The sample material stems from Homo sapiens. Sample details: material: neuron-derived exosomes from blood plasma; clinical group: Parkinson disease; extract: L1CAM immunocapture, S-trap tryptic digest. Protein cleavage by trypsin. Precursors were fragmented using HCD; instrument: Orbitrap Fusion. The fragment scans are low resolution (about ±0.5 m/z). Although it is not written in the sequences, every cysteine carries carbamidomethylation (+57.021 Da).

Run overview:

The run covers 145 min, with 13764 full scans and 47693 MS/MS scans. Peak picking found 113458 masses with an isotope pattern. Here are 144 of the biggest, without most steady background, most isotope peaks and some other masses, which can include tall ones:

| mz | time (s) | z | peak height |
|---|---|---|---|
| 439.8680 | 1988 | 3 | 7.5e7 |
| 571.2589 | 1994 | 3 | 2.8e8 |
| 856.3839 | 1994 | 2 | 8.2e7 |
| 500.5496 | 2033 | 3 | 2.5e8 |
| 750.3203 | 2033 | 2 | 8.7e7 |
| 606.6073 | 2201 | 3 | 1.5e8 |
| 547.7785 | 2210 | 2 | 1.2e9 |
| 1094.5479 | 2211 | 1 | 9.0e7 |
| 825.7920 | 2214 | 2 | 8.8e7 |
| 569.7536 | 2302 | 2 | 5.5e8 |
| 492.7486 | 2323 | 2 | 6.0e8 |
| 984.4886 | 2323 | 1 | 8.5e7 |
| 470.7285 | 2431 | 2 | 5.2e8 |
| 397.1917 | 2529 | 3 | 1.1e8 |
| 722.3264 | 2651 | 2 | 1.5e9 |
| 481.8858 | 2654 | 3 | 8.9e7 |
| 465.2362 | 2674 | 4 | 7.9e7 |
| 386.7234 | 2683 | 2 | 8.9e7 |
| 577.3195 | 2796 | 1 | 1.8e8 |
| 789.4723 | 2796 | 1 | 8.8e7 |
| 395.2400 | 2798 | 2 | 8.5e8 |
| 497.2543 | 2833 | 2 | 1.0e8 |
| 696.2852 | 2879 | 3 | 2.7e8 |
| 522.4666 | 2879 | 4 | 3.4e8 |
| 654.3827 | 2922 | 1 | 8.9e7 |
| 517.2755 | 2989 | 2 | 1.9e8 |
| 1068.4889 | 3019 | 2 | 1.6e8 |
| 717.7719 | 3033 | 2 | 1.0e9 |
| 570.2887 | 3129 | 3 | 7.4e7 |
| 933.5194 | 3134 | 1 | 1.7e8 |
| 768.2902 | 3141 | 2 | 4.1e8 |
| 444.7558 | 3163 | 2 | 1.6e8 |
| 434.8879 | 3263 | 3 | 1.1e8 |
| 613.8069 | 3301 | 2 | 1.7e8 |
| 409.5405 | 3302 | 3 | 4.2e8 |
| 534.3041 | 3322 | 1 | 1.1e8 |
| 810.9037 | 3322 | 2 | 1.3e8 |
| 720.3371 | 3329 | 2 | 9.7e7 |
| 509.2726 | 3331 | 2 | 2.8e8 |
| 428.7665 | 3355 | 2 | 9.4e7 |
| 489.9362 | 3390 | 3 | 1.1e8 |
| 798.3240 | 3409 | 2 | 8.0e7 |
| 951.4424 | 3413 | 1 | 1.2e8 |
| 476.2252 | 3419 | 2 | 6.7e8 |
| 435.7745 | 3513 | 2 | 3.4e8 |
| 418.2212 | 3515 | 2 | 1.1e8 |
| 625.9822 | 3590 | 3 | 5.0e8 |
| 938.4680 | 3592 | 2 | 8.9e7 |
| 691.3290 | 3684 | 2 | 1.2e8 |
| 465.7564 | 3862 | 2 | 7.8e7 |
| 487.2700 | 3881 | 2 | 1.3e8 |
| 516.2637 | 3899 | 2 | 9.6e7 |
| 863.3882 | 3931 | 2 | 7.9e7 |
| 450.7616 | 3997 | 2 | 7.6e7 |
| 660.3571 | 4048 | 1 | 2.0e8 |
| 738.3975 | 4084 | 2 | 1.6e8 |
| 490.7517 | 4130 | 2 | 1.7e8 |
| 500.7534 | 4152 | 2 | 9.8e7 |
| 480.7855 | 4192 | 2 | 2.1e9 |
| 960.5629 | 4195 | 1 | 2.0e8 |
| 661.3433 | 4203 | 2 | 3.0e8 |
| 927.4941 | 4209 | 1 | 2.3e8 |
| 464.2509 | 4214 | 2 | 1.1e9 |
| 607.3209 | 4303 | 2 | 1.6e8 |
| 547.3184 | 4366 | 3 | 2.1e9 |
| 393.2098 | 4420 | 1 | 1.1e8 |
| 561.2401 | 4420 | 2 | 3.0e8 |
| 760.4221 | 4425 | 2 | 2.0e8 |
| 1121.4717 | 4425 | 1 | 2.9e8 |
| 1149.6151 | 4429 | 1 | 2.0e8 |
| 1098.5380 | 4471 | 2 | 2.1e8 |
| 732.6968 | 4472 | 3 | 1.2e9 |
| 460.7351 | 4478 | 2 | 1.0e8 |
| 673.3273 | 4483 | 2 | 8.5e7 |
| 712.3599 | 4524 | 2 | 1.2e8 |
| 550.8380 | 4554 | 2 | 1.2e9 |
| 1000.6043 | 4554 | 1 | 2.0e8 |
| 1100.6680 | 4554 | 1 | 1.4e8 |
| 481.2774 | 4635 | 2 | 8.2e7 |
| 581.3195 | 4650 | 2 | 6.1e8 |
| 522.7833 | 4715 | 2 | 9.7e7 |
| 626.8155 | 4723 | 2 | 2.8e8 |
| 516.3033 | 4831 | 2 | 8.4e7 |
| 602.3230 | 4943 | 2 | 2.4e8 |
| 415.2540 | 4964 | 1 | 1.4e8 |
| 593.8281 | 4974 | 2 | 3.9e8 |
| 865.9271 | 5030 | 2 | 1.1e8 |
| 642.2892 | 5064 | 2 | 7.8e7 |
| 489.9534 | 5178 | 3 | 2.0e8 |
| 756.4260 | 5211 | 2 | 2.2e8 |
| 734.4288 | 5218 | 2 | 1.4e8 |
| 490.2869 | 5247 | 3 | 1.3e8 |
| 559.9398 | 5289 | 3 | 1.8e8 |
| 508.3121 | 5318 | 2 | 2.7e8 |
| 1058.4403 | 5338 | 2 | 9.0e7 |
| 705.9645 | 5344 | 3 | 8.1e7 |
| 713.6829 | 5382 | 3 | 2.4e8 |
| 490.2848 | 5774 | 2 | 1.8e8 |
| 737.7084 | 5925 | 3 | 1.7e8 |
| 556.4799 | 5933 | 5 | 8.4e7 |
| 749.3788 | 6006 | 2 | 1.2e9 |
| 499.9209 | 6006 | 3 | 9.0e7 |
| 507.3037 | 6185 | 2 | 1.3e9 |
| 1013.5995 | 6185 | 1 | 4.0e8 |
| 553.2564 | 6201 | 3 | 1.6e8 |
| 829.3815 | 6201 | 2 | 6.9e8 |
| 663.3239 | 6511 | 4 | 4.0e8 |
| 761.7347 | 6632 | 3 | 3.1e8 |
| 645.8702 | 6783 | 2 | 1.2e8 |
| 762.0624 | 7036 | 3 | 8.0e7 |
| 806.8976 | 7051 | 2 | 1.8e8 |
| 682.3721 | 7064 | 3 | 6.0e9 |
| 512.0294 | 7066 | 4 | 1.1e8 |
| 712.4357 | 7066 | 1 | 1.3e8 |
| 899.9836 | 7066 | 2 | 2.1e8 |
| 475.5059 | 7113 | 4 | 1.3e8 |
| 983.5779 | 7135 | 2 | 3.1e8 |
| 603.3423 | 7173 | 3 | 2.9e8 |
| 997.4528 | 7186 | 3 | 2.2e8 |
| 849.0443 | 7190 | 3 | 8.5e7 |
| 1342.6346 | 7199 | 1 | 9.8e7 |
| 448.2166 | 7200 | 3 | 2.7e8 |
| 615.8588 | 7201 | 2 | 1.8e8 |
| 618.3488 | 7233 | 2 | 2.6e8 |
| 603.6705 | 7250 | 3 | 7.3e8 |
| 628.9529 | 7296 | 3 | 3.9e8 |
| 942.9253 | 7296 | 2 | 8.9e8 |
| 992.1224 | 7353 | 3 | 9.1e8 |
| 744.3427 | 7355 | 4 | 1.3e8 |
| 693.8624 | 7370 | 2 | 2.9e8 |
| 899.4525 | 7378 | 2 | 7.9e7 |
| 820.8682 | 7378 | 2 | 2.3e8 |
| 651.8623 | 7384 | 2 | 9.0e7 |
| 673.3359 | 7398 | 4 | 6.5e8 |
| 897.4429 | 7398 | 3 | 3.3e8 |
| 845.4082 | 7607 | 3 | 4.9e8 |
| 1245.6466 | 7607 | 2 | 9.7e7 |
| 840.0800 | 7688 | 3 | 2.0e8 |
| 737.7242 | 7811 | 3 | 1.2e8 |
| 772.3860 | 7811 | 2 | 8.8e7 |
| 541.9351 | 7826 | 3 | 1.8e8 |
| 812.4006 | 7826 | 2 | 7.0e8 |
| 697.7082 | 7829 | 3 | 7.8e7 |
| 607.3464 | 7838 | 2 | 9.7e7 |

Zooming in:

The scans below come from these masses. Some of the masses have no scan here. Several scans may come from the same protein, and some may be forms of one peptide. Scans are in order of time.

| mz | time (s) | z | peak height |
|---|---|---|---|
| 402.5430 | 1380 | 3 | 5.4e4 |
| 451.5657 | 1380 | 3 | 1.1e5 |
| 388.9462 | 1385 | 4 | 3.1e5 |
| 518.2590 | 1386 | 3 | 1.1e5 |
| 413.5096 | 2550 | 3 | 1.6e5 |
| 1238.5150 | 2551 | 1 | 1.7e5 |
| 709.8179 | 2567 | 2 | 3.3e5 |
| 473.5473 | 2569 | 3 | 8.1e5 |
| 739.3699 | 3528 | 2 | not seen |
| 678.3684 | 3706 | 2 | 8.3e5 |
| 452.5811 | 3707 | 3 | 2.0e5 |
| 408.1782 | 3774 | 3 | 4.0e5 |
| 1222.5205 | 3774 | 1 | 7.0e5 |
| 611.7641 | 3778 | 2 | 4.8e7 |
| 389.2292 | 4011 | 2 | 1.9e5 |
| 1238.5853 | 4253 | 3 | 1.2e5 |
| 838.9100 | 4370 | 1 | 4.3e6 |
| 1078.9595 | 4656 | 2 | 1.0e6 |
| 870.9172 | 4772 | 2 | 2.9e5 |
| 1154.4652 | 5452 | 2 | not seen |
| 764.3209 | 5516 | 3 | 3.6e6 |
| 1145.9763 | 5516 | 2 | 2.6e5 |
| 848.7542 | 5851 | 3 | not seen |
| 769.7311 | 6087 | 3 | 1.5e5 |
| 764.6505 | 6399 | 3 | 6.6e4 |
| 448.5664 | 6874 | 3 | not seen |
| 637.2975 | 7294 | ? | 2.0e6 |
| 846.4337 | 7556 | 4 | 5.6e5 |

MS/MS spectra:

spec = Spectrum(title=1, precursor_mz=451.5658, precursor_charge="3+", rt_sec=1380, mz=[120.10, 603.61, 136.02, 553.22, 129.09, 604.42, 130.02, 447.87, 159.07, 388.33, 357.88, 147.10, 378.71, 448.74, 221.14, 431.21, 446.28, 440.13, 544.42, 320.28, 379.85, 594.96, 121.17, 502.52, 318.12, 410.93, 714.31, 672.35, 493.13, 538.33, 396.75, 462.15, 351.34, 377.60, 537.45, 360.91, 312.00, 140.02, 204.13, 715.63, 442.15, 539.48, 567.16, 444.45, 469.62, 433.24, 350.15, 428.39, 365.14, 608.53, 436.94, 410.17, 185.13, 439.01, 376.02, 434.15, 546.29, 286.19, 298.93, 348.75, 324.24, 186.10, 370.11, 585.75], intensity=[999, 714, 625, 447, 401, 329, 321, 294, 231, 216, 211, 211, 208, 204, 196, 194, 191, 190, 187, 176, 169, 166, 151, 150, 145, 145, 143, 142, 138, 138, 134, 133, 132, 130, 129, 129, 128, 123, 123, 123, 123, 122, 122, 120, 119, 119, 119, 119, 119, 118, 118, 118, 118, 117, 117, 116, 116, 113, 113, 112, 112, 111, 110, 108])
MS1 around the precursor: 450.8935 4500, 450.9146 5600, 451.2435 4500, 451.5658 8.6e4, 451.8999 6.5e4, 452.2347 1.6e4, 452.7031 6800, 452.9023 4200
Peptide call: FTGRHDAHLNGK
Certainty: very strong
Alternatives: -
Explained peaks: imm. F at 120.10, y1-H2O at 129.09, y1 at 147.10, y2 at 204.13, a2 at 221.14, y3 at 318.12, y6 2+ at 320.28, b6 2+ at 357.88, y7 2+ at 377.60, y4 at 431.21, y8 2+ at 446.28, b4 or b8 2+ at 462.15, y10 2+ at 553.22, y11 2+ or b11 2+ at 603.61, b6 at 714.31

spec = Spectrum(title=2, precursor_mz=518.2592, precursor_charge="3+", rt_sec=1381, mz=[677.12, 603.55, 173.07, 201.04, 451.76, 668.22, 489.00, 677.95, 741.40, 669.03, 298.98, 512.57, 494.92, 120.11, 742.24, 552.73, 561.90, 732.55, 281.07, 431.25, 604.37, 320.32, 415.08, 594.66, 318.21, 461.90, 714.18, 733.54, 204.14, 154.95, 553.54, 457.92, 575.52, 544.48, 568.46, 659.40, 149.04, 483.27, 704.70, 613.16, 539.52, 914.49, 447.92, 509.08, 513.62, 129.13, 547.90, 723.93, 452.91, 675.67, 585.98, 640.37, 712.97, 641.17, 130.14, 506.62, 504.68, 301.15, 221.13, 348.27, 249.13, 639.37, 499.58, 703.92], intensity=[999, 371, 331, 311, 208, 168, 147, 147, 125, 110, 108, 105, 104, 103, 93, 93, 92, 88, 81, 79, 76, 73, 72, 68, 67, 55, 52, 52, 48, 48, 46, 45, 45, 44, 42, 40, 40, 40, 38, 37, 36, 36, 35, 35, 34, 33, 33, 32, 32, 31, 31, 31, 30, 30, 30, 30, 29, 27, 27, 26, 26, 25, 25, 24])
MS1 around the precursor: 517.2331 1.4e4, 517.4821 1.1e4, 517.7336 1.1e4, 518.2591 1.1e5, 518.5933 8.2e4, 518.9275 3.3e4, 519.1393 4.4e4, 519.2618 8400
Against scan 1, this peptide measures about 200.08 Da heavier. Shared peaks include that scan's y2 and y3. Moved by the same mass, divided by the ion's charge: that scan's b6 to 914.49 (b8 here), b6 2+ to 457.92 (b8 2+ here).
Peptide call: AEFTGRHDAHLNGK
Certainty: very strong
Alternatives: -
Explained peaks: imm. F at 120.11, y1-H2O at 129.13, a2 at 173.07, b2 at 201.04, y2 at 204.14, y3-NH3 at 301.15, y3 at 318.21, b3 at 348.27, y12 3+ at 451.76, b8 2+ at 457.92, y13 3+ at 494.92, p-H2O 3+ at 512.57, y10 2+ or b10-H2O 2+ at 552.73, b10 2+ at 561.90, y5 at 568.46, y11 2+ at 603.55, y6 at 639.37, y12-H2O 2+ or y12-NH3 2+ at 668.22, y12 2+ at 677.12, b13 2+ at 703.92, y13-H2O 2+ at 732.55, y13 2+ at 741.40, b8 at 914.49

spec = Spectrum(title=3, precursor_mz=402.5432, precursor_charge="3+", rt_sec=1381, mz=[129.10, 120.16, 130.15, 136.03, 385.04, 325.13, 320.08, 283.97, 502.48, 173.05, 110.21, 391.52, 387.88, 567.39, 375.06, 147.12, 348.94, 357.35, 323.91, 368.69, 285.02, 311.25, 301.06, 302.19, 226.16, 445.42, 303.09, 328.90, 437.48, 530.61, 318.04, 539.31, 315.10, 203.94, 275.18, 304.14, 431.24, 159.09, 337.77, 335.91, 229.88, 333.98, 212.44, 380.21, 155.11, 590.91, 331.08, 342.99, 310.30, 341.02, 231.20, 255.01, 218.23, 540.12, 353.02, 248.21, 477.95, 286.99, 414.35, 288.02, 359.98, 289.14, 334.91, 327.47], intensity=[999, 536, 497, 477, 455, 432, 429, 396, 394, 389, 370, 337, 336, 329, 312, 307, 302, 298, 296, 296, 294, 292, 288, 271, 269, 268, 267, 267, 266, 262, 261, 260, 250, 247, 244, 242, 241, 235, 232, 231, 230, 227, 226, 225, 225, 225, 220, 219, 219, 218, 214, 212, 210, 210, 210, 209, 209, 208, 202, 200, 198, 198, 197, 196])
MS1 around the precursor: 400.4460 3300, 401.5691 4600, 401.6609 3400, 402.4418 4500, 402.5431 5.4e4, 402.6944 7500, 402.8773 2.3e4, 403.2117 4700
Compared with scan 1, the neutral mass is about 147.07 Da lighter. The two peak together, so the shorter may have broken off the longer in the ion source. The peaks in common include scan 1's y1, y2, y3 and y4. Shifted by that mass: that scan's b6 to 567.39 (b5 here).
Peptide call: TGRHDAHLNGK
Certainty: very strong
Alternatives: -
Explained peaks: imm. H at 110.21, y1-H2O at 129.10, y1 at 147.12, b2 at 159.09, y2 at 203.94, b3 at 315.10, y3 at 318.04, y6 2+ or b6 2+ at 320.08, y4 at 431.24, b10 2+ at 530.61, b5 at 567.39

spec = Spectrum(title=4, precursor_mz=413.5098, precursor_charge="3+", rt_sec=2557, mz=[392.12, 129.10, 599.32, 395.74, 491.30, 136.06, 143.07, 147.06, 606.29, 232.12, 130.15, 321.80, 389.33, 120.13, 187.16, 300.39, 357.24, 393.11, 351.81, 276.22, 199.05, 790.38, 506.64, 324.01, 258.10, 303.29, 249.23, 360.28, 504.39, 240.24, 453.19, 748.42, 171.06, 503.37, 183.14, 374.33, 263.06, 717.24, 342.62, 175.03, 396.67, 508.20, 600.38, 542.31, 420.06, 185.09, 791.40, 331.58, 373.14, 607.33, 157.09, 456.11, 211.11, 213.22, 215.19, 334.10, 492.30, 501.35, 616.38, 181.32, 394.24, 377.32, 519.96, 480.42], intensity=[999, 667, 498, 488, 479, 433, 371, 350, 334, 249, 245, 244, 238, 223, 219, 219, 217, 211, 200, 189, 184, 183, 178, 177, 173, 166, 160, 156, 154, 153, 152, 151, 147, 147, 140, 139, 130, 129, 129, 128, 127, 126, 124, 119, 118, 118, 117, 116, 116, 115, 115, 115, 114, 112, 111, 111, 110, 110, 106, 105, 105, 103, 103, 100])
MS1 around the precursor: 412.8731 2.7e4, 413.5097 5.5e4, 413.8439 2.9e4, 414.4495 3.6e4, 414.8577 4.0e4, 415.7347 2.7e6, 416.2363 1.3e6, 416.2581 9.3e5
Peptide call: LGADM[Oxidation]EDVCGR
Certainty: very strong
Alternatives: -
Explained peaks: a2 at 143.07, y1-H2O at 157.09, b2 at 171.06, y2 at 232.12, b4 at 357.24, y3 at 392.12, y3 iso1 at 393.11, y4 at 491.30, y4 iso1 at 492.30, b9 2+ at 504.39, y5 at 606.29, y5 iso1 at 607.33

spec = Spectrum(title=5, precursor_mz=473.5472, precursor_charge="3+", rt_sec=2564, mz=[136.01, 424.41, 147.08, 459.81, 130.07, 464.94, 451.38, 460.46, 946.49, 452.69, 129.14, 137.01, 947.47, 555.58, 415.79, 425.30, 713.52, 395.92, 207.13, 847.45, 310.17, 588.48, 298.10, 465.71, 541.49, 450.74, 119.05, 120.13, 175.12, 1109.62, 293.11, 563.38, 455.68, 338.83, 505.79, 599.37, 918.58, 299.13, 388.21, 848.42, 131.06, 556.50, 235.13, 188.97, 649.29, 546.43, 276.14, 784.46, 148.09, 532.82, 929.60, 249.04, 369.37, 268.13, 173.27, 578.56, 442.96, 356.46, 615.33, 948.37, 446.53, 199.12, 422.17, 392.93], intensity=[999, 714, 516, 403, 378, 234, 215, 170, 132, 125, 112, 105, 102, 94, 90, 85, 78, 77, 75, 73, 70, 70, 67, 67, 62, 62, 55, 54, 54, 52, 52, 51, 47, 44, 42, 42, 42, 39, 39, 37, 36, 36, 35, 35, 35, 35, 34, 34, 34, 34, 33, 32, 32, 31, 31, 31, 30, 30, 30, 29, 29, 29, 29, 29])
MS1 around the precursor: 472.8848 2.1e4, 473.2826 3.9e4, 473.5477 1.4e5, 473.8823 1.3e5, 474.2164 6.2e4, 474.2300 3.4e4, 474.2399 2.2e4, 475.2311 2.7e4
Peptide call: CHAGHLNGVYYQ
Certainty: very strong
Alternatives: -
Explained peaks: y1-H2O at 129.14, y1-NH3 at 130.07, imm. Y at 136.01, y1 at 147.08, y2-NH3 at 293.11, b2 at 298.10, y2 at 310.17, b6 2+ at 338.83, b8 2+ at 424.41, b9-H2O 2+ at 464.94, b10 2+ at 555.58, b5 at 563.38, b8 at 847.45, b8 iso1 at 848.42, b9 at 946.49, b9 iso1 at 947.47, b10 at 1109.62

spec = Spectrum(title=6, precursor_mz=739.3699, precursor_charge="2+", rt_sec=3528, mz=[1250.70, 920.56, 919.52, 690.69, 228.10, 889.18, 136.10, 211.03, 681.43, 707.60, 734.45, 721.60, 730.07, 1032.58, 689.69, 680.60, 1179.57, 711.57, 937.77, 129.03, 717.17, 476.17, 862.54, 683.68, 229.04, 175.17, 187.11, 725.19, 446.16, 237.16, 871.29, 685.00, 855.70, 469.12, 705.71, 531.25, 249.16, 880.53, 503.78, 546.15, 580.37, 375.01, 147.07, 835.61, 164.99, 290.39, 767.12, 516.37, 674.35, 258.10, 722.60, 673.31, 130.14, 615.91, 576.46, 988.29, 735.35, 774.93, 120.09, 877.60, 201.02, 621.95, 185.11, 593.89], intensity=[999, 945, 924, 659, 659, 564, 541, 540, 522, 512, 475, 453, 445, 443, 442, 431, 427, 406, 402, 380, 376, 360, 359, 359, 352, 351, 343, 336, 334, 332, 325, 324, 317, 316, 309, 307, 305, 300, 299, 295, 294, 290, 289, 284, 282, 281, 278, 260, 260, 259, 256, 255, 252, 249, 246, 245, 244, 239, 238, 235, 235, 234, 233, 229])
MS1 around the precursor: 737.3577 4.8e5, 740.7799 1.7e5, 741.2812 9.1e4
Peptide call: VQAM[Oxidation]LGQSTEELR
Certainty: very strong
Alternatives: -
Explained peaks: y1 at 175.17, b2 at 228.10, b4 at 446.16, y6 at 734.45, y6 iso1 at 735.35, y7 at 862.54, y8 at 919.52, y9 at 1032.58, y10 at 1179.57, y11 at 1250.70

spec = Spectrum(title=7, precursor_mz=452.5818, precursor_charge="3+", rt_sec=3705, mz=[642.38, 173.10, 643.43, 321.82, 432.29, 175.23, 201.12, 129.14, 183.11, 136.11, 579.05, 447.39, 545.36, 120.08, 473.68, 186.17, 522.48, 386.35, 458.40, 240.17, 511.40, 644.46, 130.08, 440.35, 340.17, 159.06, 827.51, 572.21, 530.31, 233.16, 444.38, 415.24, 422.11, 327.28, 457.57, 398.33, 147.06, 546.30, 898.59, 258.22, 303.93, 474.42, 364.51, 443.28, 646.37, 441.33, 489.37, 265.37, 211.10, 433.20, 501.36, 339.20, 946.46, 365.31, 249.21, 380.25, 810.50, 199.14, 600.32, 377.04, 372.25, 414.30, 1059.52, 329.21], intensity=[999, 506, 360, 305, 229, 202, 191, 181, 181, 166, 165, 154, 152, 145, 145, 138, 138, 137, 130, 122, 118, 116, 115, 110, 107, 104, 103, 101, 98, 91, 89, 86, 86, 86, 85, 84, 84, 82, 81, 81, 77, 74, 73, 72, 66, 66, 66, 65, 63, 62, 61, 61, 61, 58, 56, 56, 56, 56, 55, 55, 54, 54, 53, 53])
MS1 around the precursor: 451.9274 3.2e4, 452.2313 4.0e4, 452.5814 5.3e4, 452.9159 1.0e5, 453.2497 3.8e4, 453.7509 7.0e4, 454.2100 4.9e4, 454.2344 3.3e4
Peptide call: TVGSLAGQPLQER
Certainty: very strong
Alternatives: -
Explained peaks: a2 at 173.10, y1 at 175.23, b2-H2O at 183.11, b2 at 201.12, b3-H2O at 240.17, b3 at 258.22, b6 2+ at 265.37, y5 2+ at 321.82, b4-H2O at 327.28, y3-NH3 at 415.24, y3 at 432.29, y3 iso1 at 433.20, b5-H2O at 440.35, b5 at 458.40, y4 at 545.36, y5 at 642.38, y5 iso1 at 643.43, y7-NH3 at 810.50, y7 at 827.51, y8 at 898.59

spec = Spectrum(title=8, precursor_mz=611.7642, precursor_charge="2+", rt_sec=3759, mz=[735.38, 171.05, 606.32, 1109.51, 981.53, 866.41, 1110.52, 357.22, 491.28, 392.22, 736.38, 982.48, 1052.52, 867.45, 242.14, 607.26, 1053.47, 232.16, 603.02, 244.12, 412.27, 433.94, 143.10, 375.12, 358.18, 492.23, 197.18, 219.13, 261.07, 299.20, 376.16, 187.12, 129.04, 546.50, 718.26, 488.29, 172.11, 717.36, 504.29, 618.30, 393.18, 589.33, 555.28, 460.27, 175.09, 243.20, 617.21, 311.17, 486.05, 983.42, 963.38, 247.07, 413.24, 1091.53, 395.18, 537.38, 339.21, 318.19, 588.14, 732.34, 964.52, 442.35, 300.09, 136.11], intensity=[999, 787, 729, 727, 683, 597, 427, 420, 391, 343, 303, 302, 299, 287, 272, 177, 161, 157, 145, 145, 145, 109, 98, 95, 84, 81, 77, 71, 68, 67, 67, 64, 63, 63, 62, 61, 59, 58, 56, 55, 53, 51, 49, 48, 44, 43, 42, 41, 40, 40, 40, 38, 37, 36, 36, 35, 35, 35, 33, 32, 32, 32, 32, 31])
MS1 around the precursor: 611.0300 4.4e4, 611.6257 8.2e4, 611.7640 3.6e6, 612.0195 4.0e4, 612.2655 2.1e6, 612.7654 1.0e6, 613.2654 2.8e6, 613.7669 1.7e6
Against scan 4, this peptide measures about 15.99 Da lighter. The peaks in common include that scan's b2, b4, y2, y3, y4 and y5.
Peptide call: LGADMEDVCGR
Certainty: very strong
Alternatives: -
Explained peaks: a2 at 143.10, b2 at 171.05, y1 at 175.09, y2 at 232.16, b3 at 242.14, b4-H2O at 339.21, b4 at 357.22, b4 iso1 at 358.18, y3-NH3 at 375.12, y3 at 392.22, y3 iso1 at 393.18, y7 2+ at 433.94, a5 at 460.27, b5 at 488.29, y4 at 491.28, y4 iso1 at 492.23, y10 2+ at 555.28, p-H2O 2+ at 603.02, y5 at 606.32, y5 iso1 at 607.26, b6 at 617.21, y6-H2O at 717.36, y6-NH3 at 718.26, b7 at 732.34, y6 at 735.38, y6 iso1 at 736.38, y7 at 866.41, y7 iso1 at 867.45, y8-H2O at 963.38, y8 at 981.53, y8 iso1 at 982.48, y9 at 1052.52, y9 iso1 at 1053.47, y10-H2O at 1091.53, y10 at 1109.51, y10 iso1 at 1110.52

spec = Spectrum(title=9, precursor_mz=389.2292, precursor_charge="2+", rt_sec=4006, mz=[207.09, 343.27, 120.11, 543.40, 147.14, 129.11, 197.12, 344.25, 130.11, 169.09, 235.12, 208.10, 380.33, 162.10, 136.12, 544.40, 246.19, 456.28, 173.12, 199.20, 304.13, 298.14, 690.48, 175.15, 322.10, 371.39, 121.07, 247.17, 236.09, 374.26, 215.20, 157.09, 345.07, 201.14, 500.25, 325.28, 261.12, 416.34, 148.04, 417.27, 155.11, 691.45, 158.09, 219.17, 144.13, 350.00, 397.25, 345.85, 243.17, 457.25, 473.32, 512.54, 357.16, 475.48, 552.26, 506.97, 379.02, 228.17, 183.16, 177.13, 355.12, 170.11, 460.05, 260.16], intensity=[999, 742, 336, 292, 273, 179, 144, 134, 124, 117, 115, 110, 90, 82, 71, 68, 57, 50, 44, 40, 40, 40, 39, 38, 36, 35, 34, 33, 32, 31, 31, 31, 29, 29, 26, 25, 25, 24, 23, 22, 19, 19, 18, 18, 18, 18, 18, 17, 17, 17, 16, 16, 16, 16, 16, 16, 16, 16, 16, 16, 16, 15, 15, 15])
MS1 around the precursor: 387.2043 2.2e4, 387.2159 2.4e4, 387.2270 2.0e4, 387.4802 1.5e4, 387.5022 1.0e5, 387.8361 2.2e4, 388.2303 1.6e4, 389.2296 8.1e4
Peptide call: SFSIPVK
Certainty: very strong
Alternatives: -
Explained peaks: imm. F at 120.11, y1-H2O at 129.11, y1 at 147.14, a2 at 207.09, b2 at 235.12, y2 at 246.19, b3-H2O at 304.13, b3 at 322.10, y3-H2O at 325.28, y3 at 343.27, p-H2O 2+ at 380.33, y4 at 456.28, y4 iso1 at 457.25, y5 at 543.40, y5 iso1 at 544.40, y6 at 690.48, y6 iso1 at 691.45

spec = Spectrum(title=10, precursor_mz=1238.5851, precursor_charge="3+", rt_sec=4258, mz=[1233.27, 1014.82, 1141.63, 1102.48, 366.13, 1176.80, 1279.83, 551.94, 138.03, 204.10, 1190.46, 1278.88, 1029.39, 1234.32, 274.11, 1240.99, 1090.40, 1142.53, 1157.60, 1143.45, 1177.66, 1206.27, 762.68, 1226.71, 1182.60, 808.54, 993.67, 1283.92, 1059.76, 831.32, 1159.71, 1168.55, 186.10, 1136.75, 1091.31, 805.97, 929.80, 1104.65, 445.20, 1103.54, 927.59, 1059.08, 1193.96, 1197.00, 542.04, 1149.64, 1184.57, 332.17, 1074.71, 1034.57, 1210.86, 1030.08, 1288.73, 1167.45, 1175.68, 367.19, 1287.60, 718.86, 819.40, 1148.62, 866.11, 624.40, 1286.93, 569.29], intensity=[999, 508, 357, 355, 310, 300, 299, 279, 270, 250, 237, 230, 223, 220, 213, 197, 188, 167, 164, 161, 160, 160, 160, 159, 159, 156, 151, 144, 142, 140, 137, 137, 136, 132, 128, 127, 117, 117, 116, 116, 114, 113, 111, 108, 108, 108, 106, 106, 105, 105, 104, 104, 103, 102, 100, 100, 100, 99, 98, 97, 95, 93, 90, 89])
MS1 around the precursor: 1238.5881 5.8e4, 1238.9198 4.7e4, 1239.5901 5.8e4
Peptide call: no peptide assigned

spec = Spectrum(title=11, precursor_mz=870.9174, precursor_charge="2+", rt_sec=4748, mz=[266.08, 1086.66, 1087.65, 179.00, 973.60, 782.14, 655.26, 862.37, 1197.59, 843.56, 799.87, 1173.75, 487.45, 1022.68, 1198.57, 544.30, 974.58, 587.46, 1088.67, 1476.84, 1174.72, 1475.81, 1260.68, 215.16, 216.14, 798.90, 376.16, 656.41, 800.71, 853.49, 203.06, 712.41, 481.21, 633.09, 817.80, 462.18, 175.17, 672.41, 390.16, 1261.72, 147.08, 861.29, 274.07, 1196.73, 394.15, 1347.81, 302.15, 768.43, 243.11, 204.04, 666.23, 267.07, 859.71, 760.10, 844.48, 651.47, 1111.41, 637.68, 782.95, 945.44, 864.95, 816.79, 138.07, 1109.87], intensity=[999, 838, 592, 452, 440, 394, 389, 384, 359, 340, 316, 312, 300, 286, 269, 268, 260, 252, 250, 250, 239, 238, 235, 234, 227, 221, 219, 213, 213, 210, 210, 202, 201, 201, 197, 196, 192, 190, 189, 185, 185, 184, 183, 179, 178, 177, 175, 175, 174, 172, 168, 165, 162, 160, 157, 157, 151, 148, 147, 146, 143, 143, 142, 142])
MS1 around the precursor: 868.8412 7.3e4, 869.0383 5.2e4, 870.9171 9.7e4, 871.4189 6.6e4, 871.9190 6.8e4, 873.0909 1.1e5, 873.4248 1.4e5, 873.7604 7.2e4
Peptide call: GM[Oxidation]TRPLSTLISSSQSC
Certainty: very strong
Alternatives: -
Explained peaks: y1 at 179.00, y2 at 266.08, y3-H2O at 376.16, y3 at 394.15, b4 at 462.18, y4 at 481.21, b9 2+ at 487.45, b11 2+ at 587.46, y6 at 655.26, y6 iso1 at 656.41, b6 at 672.41, y14-H2O 2+ at 760.10, y7 at 768.43, b15 2+ at 782.14, p-H2O 2+ at 862.37, b9 at 973.60, b9 iso1 at 974.58, b10 at 1086.66, b10 iso1 at 1087.65, b11 at 1173.75, b11 iso1 at 1174.72, b12 at 1260.68, b12 iso1 at 1261.72, b13 at 1347.81, b14 at 1475.81, b14 iso1 at 1476.84

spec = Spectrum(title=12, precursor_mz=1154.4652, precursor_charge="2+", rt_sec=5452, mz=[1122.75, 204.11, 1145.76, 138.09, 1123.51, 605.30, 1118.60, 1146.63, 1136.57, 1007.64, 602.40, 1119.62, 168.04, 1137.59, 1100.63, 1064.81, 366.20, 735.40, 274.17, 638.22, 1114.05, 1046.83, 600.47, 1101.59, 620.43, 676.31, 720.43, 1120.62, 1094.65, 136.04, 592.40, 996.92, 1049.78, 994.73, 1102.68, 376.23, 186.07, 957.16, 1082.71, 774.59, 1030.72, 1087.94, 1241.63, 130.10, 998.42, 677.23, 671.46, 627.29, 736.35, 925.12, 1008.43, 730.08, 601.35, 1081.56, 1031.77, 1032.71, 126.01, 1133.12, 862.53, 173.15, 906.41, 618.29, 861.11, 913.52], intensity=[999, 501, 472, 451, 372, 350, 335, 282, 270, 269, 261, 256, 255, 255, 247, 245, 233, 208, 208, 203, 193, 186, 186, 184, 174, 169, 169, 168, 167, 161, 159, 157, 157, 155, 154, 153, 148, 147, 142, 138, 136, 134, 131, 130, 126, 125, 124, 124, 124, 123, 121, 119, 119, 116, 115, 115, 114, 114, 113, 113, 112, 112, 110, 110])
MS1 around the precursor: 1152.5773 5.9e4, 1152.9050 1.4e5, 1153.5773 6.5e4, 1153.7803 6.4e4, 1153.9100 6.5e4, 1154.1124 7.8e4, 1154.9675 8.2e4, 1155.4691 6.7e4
Peptide call: FFTSHN[Deamidated]GM[Oxidation]QFSTWDNDNDK
Certainty: very strong
Alternatives: -
Explained peaks: y1-NH3 at 130.10, y3 at 376.23, a5 at 592.40, b5-H2O at 602.40, y5 at 605.30, b5 at 620.43, y6 at 720.43, b6 at 735.40, b6 iso1 at 736.35, y7 at 906.41, y15 2+ at 913.52, y16 2+ at 957.16, y8 or y17 2+ at 1007.64, y9 at 1094.65, p-H2O 2+ at 1145.76, y10 at 1241.63

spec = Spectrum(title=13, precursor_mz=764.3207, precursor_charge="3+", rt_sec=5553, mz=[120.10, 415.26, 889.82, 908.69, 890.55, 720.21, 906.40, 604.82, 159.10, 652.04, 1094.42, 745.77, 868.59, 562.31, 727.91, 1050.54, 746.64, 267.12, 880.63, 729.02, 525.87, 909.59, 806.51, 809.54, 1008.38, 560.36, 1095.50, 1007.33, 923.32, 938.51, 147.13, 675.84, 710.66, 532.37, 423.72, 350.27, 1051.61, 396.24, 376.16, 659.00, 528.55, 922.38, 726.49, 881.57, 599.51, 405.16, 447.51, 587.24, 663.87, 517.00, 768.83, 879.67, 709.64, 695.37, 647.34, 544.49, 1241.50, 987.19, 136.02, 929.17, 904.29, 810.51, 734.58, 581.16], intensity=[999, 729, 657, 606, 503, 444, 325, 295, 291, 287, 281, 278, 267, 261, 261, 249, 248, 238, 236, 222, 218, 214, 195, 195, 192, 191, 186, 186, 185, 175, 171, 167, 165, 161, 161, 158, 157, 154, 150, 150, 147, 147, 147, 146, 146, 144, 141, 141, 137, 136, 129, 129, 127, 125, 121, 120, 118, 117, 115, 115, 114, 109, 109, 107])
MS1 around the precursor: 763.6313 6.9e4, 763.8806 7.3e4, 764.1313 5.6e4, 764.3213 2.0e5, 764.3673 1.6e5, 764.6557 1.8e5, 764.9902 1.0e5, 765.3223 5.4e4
Against scan 12, the neutral mass is about 16.98 Da lighter. The peaks in common include scan 12's y3, y6, y7, y9 and y10.
Peptide call: FFTSHNGMQFSTWDNDNDK
Certainty: very strong
Alternatives: -
Explained peaks: imm. F at 120.10, y1 at 147.13, imm. W at 159.10, a2 at 267.12, y3 at 376.16, b3 or b7 2+ at 396.24, b9 2+ at 525.87, y5-H2O at 587.24, b10 2+ at 599.51, y6 at 720.21, b8-H2O at 904.29, y7 at 906.40, b8 at 922.38, y8 at 1007.33, b9 at 1050.54, b9 iso1 at 1051.61, y9 at 1094.42, y9 iso1 at 1095.50, y10 at 1241.50

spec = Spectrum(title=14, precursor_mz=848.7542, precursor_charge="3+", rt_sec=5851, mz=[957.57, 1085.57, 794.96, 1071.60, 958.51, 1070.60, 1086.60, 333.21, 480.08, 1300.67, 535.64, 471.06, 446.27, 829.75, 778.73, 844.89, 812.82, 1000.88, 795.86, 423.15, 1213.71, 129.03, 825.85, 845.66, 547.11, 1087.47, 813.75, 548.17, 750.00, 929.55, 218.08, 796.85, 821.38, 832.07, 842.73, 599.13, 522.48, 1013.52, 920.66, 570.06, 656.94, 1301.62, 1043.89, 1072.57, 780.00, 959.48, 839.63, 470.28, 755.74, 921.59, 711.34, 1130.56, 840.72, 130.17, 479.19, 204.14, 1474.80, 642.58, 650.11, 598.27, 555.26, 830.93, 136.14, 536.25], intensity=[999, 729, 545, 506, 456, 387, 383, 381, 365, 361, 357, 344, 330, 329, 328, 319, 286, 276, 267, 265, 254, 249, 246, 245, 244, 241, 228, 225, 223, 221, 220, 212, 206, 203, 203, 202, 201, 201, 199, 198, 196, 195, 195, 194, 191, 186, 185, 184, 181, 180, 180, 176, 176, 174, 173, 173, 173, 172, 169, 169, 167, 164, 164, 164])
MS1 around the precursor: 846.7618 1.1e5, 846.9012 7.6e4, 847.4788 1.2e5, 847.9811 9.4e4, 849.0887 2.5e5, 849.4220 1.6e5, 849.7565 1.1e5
Peptide call: GMTRPLSTLISSSQSCQYTLDAK
Certainty: strong
Alternatives: -
Explained peaks: imm. Y at 136.14, y2 at 218.08, y3 at 333.21, y4 or b4 at 446.27, y7-NH3 at 821.38, y22 3+ at 829.75, b16-H2O 2+ at 844.89, a9 at 929.55, b9 at 957.57, b9 iso1 at 958.51, b10 at 1070.60, y9 at 1085.57, y9 iso1 at 1086.60, y10 at 1213.71, y11 at 1300.67, y11 iso1 at 1301.62, y13 at 1474.80

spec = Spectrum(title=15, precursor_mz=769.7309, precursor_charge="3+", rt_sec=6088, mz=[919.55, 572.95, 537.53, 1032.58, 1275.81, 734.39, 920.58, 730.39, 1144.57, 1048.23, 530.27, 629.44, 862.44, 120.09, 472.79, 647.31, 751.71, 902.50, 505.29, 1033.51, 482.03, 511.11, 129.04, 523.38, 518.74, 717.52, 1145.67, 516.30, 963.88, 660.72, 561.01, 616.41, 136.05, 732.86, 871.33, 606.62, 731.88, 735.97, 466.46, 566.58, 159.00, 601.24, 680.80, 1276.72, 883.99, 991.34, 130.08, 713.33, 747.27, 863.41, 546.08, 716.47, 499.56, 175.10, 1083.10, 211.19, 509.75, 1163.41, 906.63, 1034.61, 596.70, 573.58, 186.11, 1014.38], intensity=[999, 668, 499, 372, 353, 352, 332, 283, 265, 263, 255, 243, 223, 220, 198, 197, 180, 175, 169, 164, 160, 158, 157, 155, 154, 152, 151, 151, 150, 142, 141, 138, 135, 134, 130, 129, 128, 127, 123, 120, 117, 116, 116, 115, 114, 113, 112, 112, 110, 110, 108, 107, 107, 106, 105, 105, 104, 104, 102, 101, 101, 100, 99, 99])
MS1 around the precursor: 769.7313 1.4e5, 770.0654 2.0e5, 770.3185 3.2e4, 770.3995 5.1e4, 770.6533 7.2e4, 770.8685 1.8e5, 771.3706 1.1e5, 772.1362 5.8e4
Relative to scan 6, the neutral mass is about 829.45 Da heavier. Shared peaks include scan 6's y1, y6, y7, y8 and y9. Moved by the same mass: that scan's b4 to 1275.81 (b11 here).
Peptide call: LVQYRGEVQAMLGQSTEELR
Certainty: very strong
Alternatives: -
Explained peaks: imm. Y at 136.05, y1 at 175.10, b9 2+ at 537.53, b10 2+ at 572.95, b11-H2O 2+ or y5-H2O at 629.44, y5 at 647.31, b6 at 717.52, y6 at 734.39, y7 at 862.44, y7 iso1 at 863.41, y16 2+ or y8-NH3 at 902.50, y8 at 919.55, y8 iso1 at 920.58, y9 at 1032.58, y9 iso1 at 1033.51, y18 2+ at 1048.23, b10 at 1144.57, b10 iso1 at 1145.67, b11 at 1275.81, b11 iso1 at 1276.72

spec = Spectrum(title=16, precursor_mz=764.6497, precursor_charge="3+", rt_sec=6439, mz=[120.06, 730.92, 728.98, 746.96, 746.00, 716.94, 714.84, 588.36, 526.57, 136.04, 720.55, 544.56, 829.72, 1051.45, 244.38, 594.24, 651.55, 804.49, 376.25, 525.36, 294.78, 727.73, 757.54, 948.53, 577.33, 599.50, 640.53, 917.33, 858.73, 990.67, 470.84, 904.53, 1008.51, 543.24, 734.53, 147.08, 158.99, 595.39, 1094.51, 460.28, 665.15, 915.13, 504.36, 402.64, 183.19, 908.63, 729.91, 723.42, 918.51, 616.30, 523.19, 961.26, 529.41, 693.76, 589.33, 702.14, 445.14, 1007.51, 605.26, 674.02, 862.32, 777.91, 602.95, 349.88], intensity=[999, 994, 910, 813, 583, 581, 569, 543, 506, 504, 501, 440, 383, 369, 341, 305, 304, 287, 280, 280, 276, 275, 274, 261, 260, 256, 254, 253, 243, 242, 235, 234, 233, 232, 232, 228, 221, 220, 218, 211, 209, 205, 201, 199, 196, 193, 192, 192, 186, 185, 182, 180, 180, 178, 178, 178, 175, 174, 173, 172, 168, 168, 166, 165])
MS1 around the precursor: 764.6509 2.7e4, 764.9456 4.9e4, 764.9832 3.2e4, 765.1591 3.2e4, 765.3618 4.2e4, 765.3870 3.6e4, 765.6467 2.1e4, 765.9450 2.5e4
Compared with scan 13, the neutral mass is about 0.99 Da heavier. Shared peaks include scan 13's y1, y3, y6, y8 and y9.
Peptide call: FFTSHN[Deamidated]GMQFSTWDNDNDK
Certainty: moderate
Alternatives: FFTSHNGMQ[Deamidated]FSTWDNDNDK (very weak)
The fragments leave the site open.
Explained peaks for the first candidate: imm. F at 120.06, y1 at 147.08, imm. W at 158.99, y3 at 376.25, y8 2+ at 504.36, b9 2+ at 526.57, y5 at 605.26, b12 2+ at 693.76, y6 at 720.55, b13-H2O 2+ at 777.91, y8 at 1007.51, b9 at 1051.45, y9 at 1094.51

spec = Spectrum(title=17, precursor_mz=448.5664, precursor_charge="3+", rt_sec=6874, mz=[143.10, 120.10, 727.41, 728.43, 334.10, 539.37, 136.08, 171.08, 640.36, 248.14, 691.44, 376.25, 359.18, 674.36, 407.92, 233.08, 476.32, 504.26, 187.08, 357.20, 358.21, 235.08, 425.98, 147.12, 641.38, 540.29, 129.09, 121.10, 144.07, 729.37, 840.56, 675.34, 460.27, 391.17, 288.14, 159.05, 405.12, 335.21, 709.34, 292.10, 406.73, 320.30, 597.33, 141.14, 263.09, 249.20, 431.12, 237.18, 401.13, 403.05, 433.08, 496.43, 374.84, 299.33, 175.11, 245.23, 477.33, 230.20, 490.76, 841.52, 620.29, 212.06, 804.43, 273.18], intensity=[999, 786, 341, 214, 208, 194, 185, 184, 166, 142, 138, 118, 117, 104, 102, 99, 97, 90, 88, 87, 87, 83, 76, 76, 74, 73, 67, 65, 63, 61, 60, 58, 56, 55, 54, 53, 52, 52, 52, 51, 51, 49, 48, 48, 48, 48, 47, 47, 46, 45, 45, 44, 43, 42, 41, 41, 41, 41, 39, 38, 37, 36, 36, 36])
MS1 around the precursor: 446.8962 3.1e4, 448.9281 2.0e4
Peptide call: GIADFLSTYQTK
Certainty: very strong
Alternatives: -
Explained peaks: imm. F at 120.10, y1-H2O at 129.09, imm. Y at 136.08, a2 at 143.10, y1 at 147.12, b2 at 171.08, y2-H2O at 230.20, y2 at 248.14, b4 at 357.20, y3-NH3 at 359.18, y3 at 376.25, b5 at 504.26, y4 at 539.37, y4 iso1 at 540.29, y5 at 640.36, y5 iso1 at 641.38, y6 at 727.41, y7 at 840.56, y7 iso1 at 841.52

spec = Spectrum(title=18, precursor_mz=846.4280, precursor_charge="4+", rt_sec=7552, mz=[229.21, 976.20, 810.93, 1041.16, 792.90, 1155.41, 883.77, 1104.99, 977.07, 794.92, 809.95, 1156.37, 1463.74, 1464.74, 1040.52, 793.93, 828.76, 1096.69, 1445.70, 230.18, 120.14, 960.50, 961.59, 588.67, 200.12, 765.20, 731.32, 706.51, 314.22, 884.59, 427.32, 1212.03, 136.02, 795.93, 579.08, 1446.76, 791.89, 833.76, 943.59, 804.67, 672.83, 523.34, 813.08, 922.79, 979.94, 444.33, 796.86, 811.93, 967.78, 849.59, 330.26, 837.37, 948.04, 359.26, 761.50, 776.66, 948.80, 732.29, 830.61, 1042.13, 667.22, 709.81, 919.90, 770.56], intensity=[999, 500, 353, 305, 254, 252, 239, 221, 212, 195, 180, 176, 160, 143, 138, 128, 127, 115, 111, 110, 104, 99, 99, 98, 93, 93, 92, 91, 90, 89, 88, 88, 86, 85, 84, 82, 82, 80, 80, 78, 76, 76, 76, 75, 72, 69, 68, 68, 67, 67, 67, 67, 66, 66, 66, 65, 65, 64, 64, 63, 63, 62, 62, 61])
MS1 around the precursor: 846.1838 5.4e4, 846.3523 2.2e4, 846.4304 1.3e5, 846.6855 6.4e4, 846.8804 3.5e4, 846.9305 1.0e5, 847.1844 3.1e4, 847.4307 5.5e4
Peptide call: AQNLYQELLTQEGQASFQGLKDN[Deamidated]VFDGLVR
Certainty: weak
Alternatives: AQNLYQELLTQEGQASFQ[Deamidated]GLKDNVFDGLVR (very weak); AQNLYQELLTQEGQ[Deamidated]ASFQGLKDNVFDGLVR (very weak)
The fragments leave the site open.
Explained peaks for the first candidate: imm. F at 120.14, imm. Y at 136.02, b2 at 200.12, b3 at 314.22, b4 or y4-NH3 at 427.32, y4 at 444.33, y6 at 706.51, y13 2+ or y20-H2O 3+ at 731.32, b8-NH3 at 943.59, y17 2+ at 948.04, b8 at 960.50, y18 2+ at 976.20, y19 2+ at 1041.16, y20 2+ or y29 3+ at 1104.99, y21 2+ at 1155.41, y22 2+ at 1212.03

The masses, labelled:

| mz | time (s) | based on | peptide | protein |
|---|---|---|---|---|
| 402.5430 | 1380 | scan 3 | TGRHDAHLNGK | APOB |
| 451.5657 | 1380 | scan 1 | FTGRHDAHLNGK | APOB |
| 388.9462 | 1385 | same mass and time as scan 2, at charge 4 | AEFTGRHDAHLNGK | APOB |
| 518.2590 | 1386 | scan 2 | AEFTGRHDAHLNGK | APOB |
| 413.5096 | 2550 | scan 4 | LGADM[Oxidation]EDVCGR | APOE |
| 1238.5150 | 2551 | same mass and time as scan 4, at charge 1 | LGADM[Oxidation]EDVCGR | APOE |
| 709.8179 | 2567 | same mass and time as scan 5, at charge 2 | CHAGHLNGVYYQ | FGG |
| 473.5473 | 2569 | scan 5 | CHAGHLNGVYYQ | FGG |
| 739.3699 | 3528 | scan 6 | VQAM[Oxidation]LGQSTEELR | APOE |
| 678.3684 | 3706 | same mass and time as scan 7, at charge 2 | TVGSLAGQPLQER | APOE |
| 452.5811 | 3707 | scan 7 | TVGSLAGQPLQER | APOE |
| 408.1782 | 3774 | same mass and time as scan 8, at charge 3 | LGADMEDVCGR | APOE |
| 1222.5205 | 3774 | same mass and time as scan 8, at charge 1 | LGADMEDVCGR | APOE |
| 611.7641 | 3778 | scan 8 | LGADMEDVCGR | APOE |
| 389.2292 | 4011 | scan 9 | SFSIPVK | APOB |
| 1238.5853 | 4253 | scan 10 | not assigned | - |
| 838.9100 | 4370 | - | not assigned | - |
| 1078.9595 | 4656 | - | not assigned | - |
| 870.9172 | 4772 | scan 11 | GM[Oxidation]TRPLSTLISSSQSC | APOB |
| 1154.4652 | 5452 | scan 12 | FFTSHN[Deamidated]GM[Oxidation]QFSTWDNDNDK | FGG |
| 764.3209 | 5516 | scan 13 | FFTSHNGMQFSTWDNDNDK | FGG |
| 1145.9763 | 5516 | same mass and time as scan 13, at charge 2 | FFTSHNGMQFSTWDNDNDK | FGG |
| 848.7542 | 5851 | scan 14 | GMTRPLSTLISSSQSCQYTLDAK | APOB |
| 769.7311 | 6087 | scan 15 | LVQYRGEVQAMLGQSTEELR | APOE |
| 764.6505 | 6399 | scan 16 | FFTSHN[Deamidated]GMQFSTWDNDNDK (site uncertain) | FGG |
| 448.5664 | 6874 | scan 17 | GIADFLSTYQTK | FGG |
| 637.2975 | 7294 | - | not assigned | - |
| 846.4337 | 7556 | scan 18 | AQNLYQELLTQEGQASFQGLKDN[Deamidated]VFDGLVR (site uncertain) | APOB |

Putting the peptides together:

- Scans 1, 2, 3, 9, 11, 14 and 18: 7 peptides of Apolipoprotein B-100 (APOB, P04114). These scans cover residues 230-252, 3015-3028, 3718-3724 and 4148-4177 of its 4563 residues.
- Scans 4, 6, 7, 8 and 15: 4 peptides of Apolipoprotein E (APOE, P02649). These scans cover residues 122-152 and 212-224 of its 317 residues.
- Scans 5, 12, 13, 16 and 17: 3 peptides of Fibrinogen gamma chain (FGG, P02679). These scans cover residues 50-61, 329-347 and 365-376 of its 453 residues.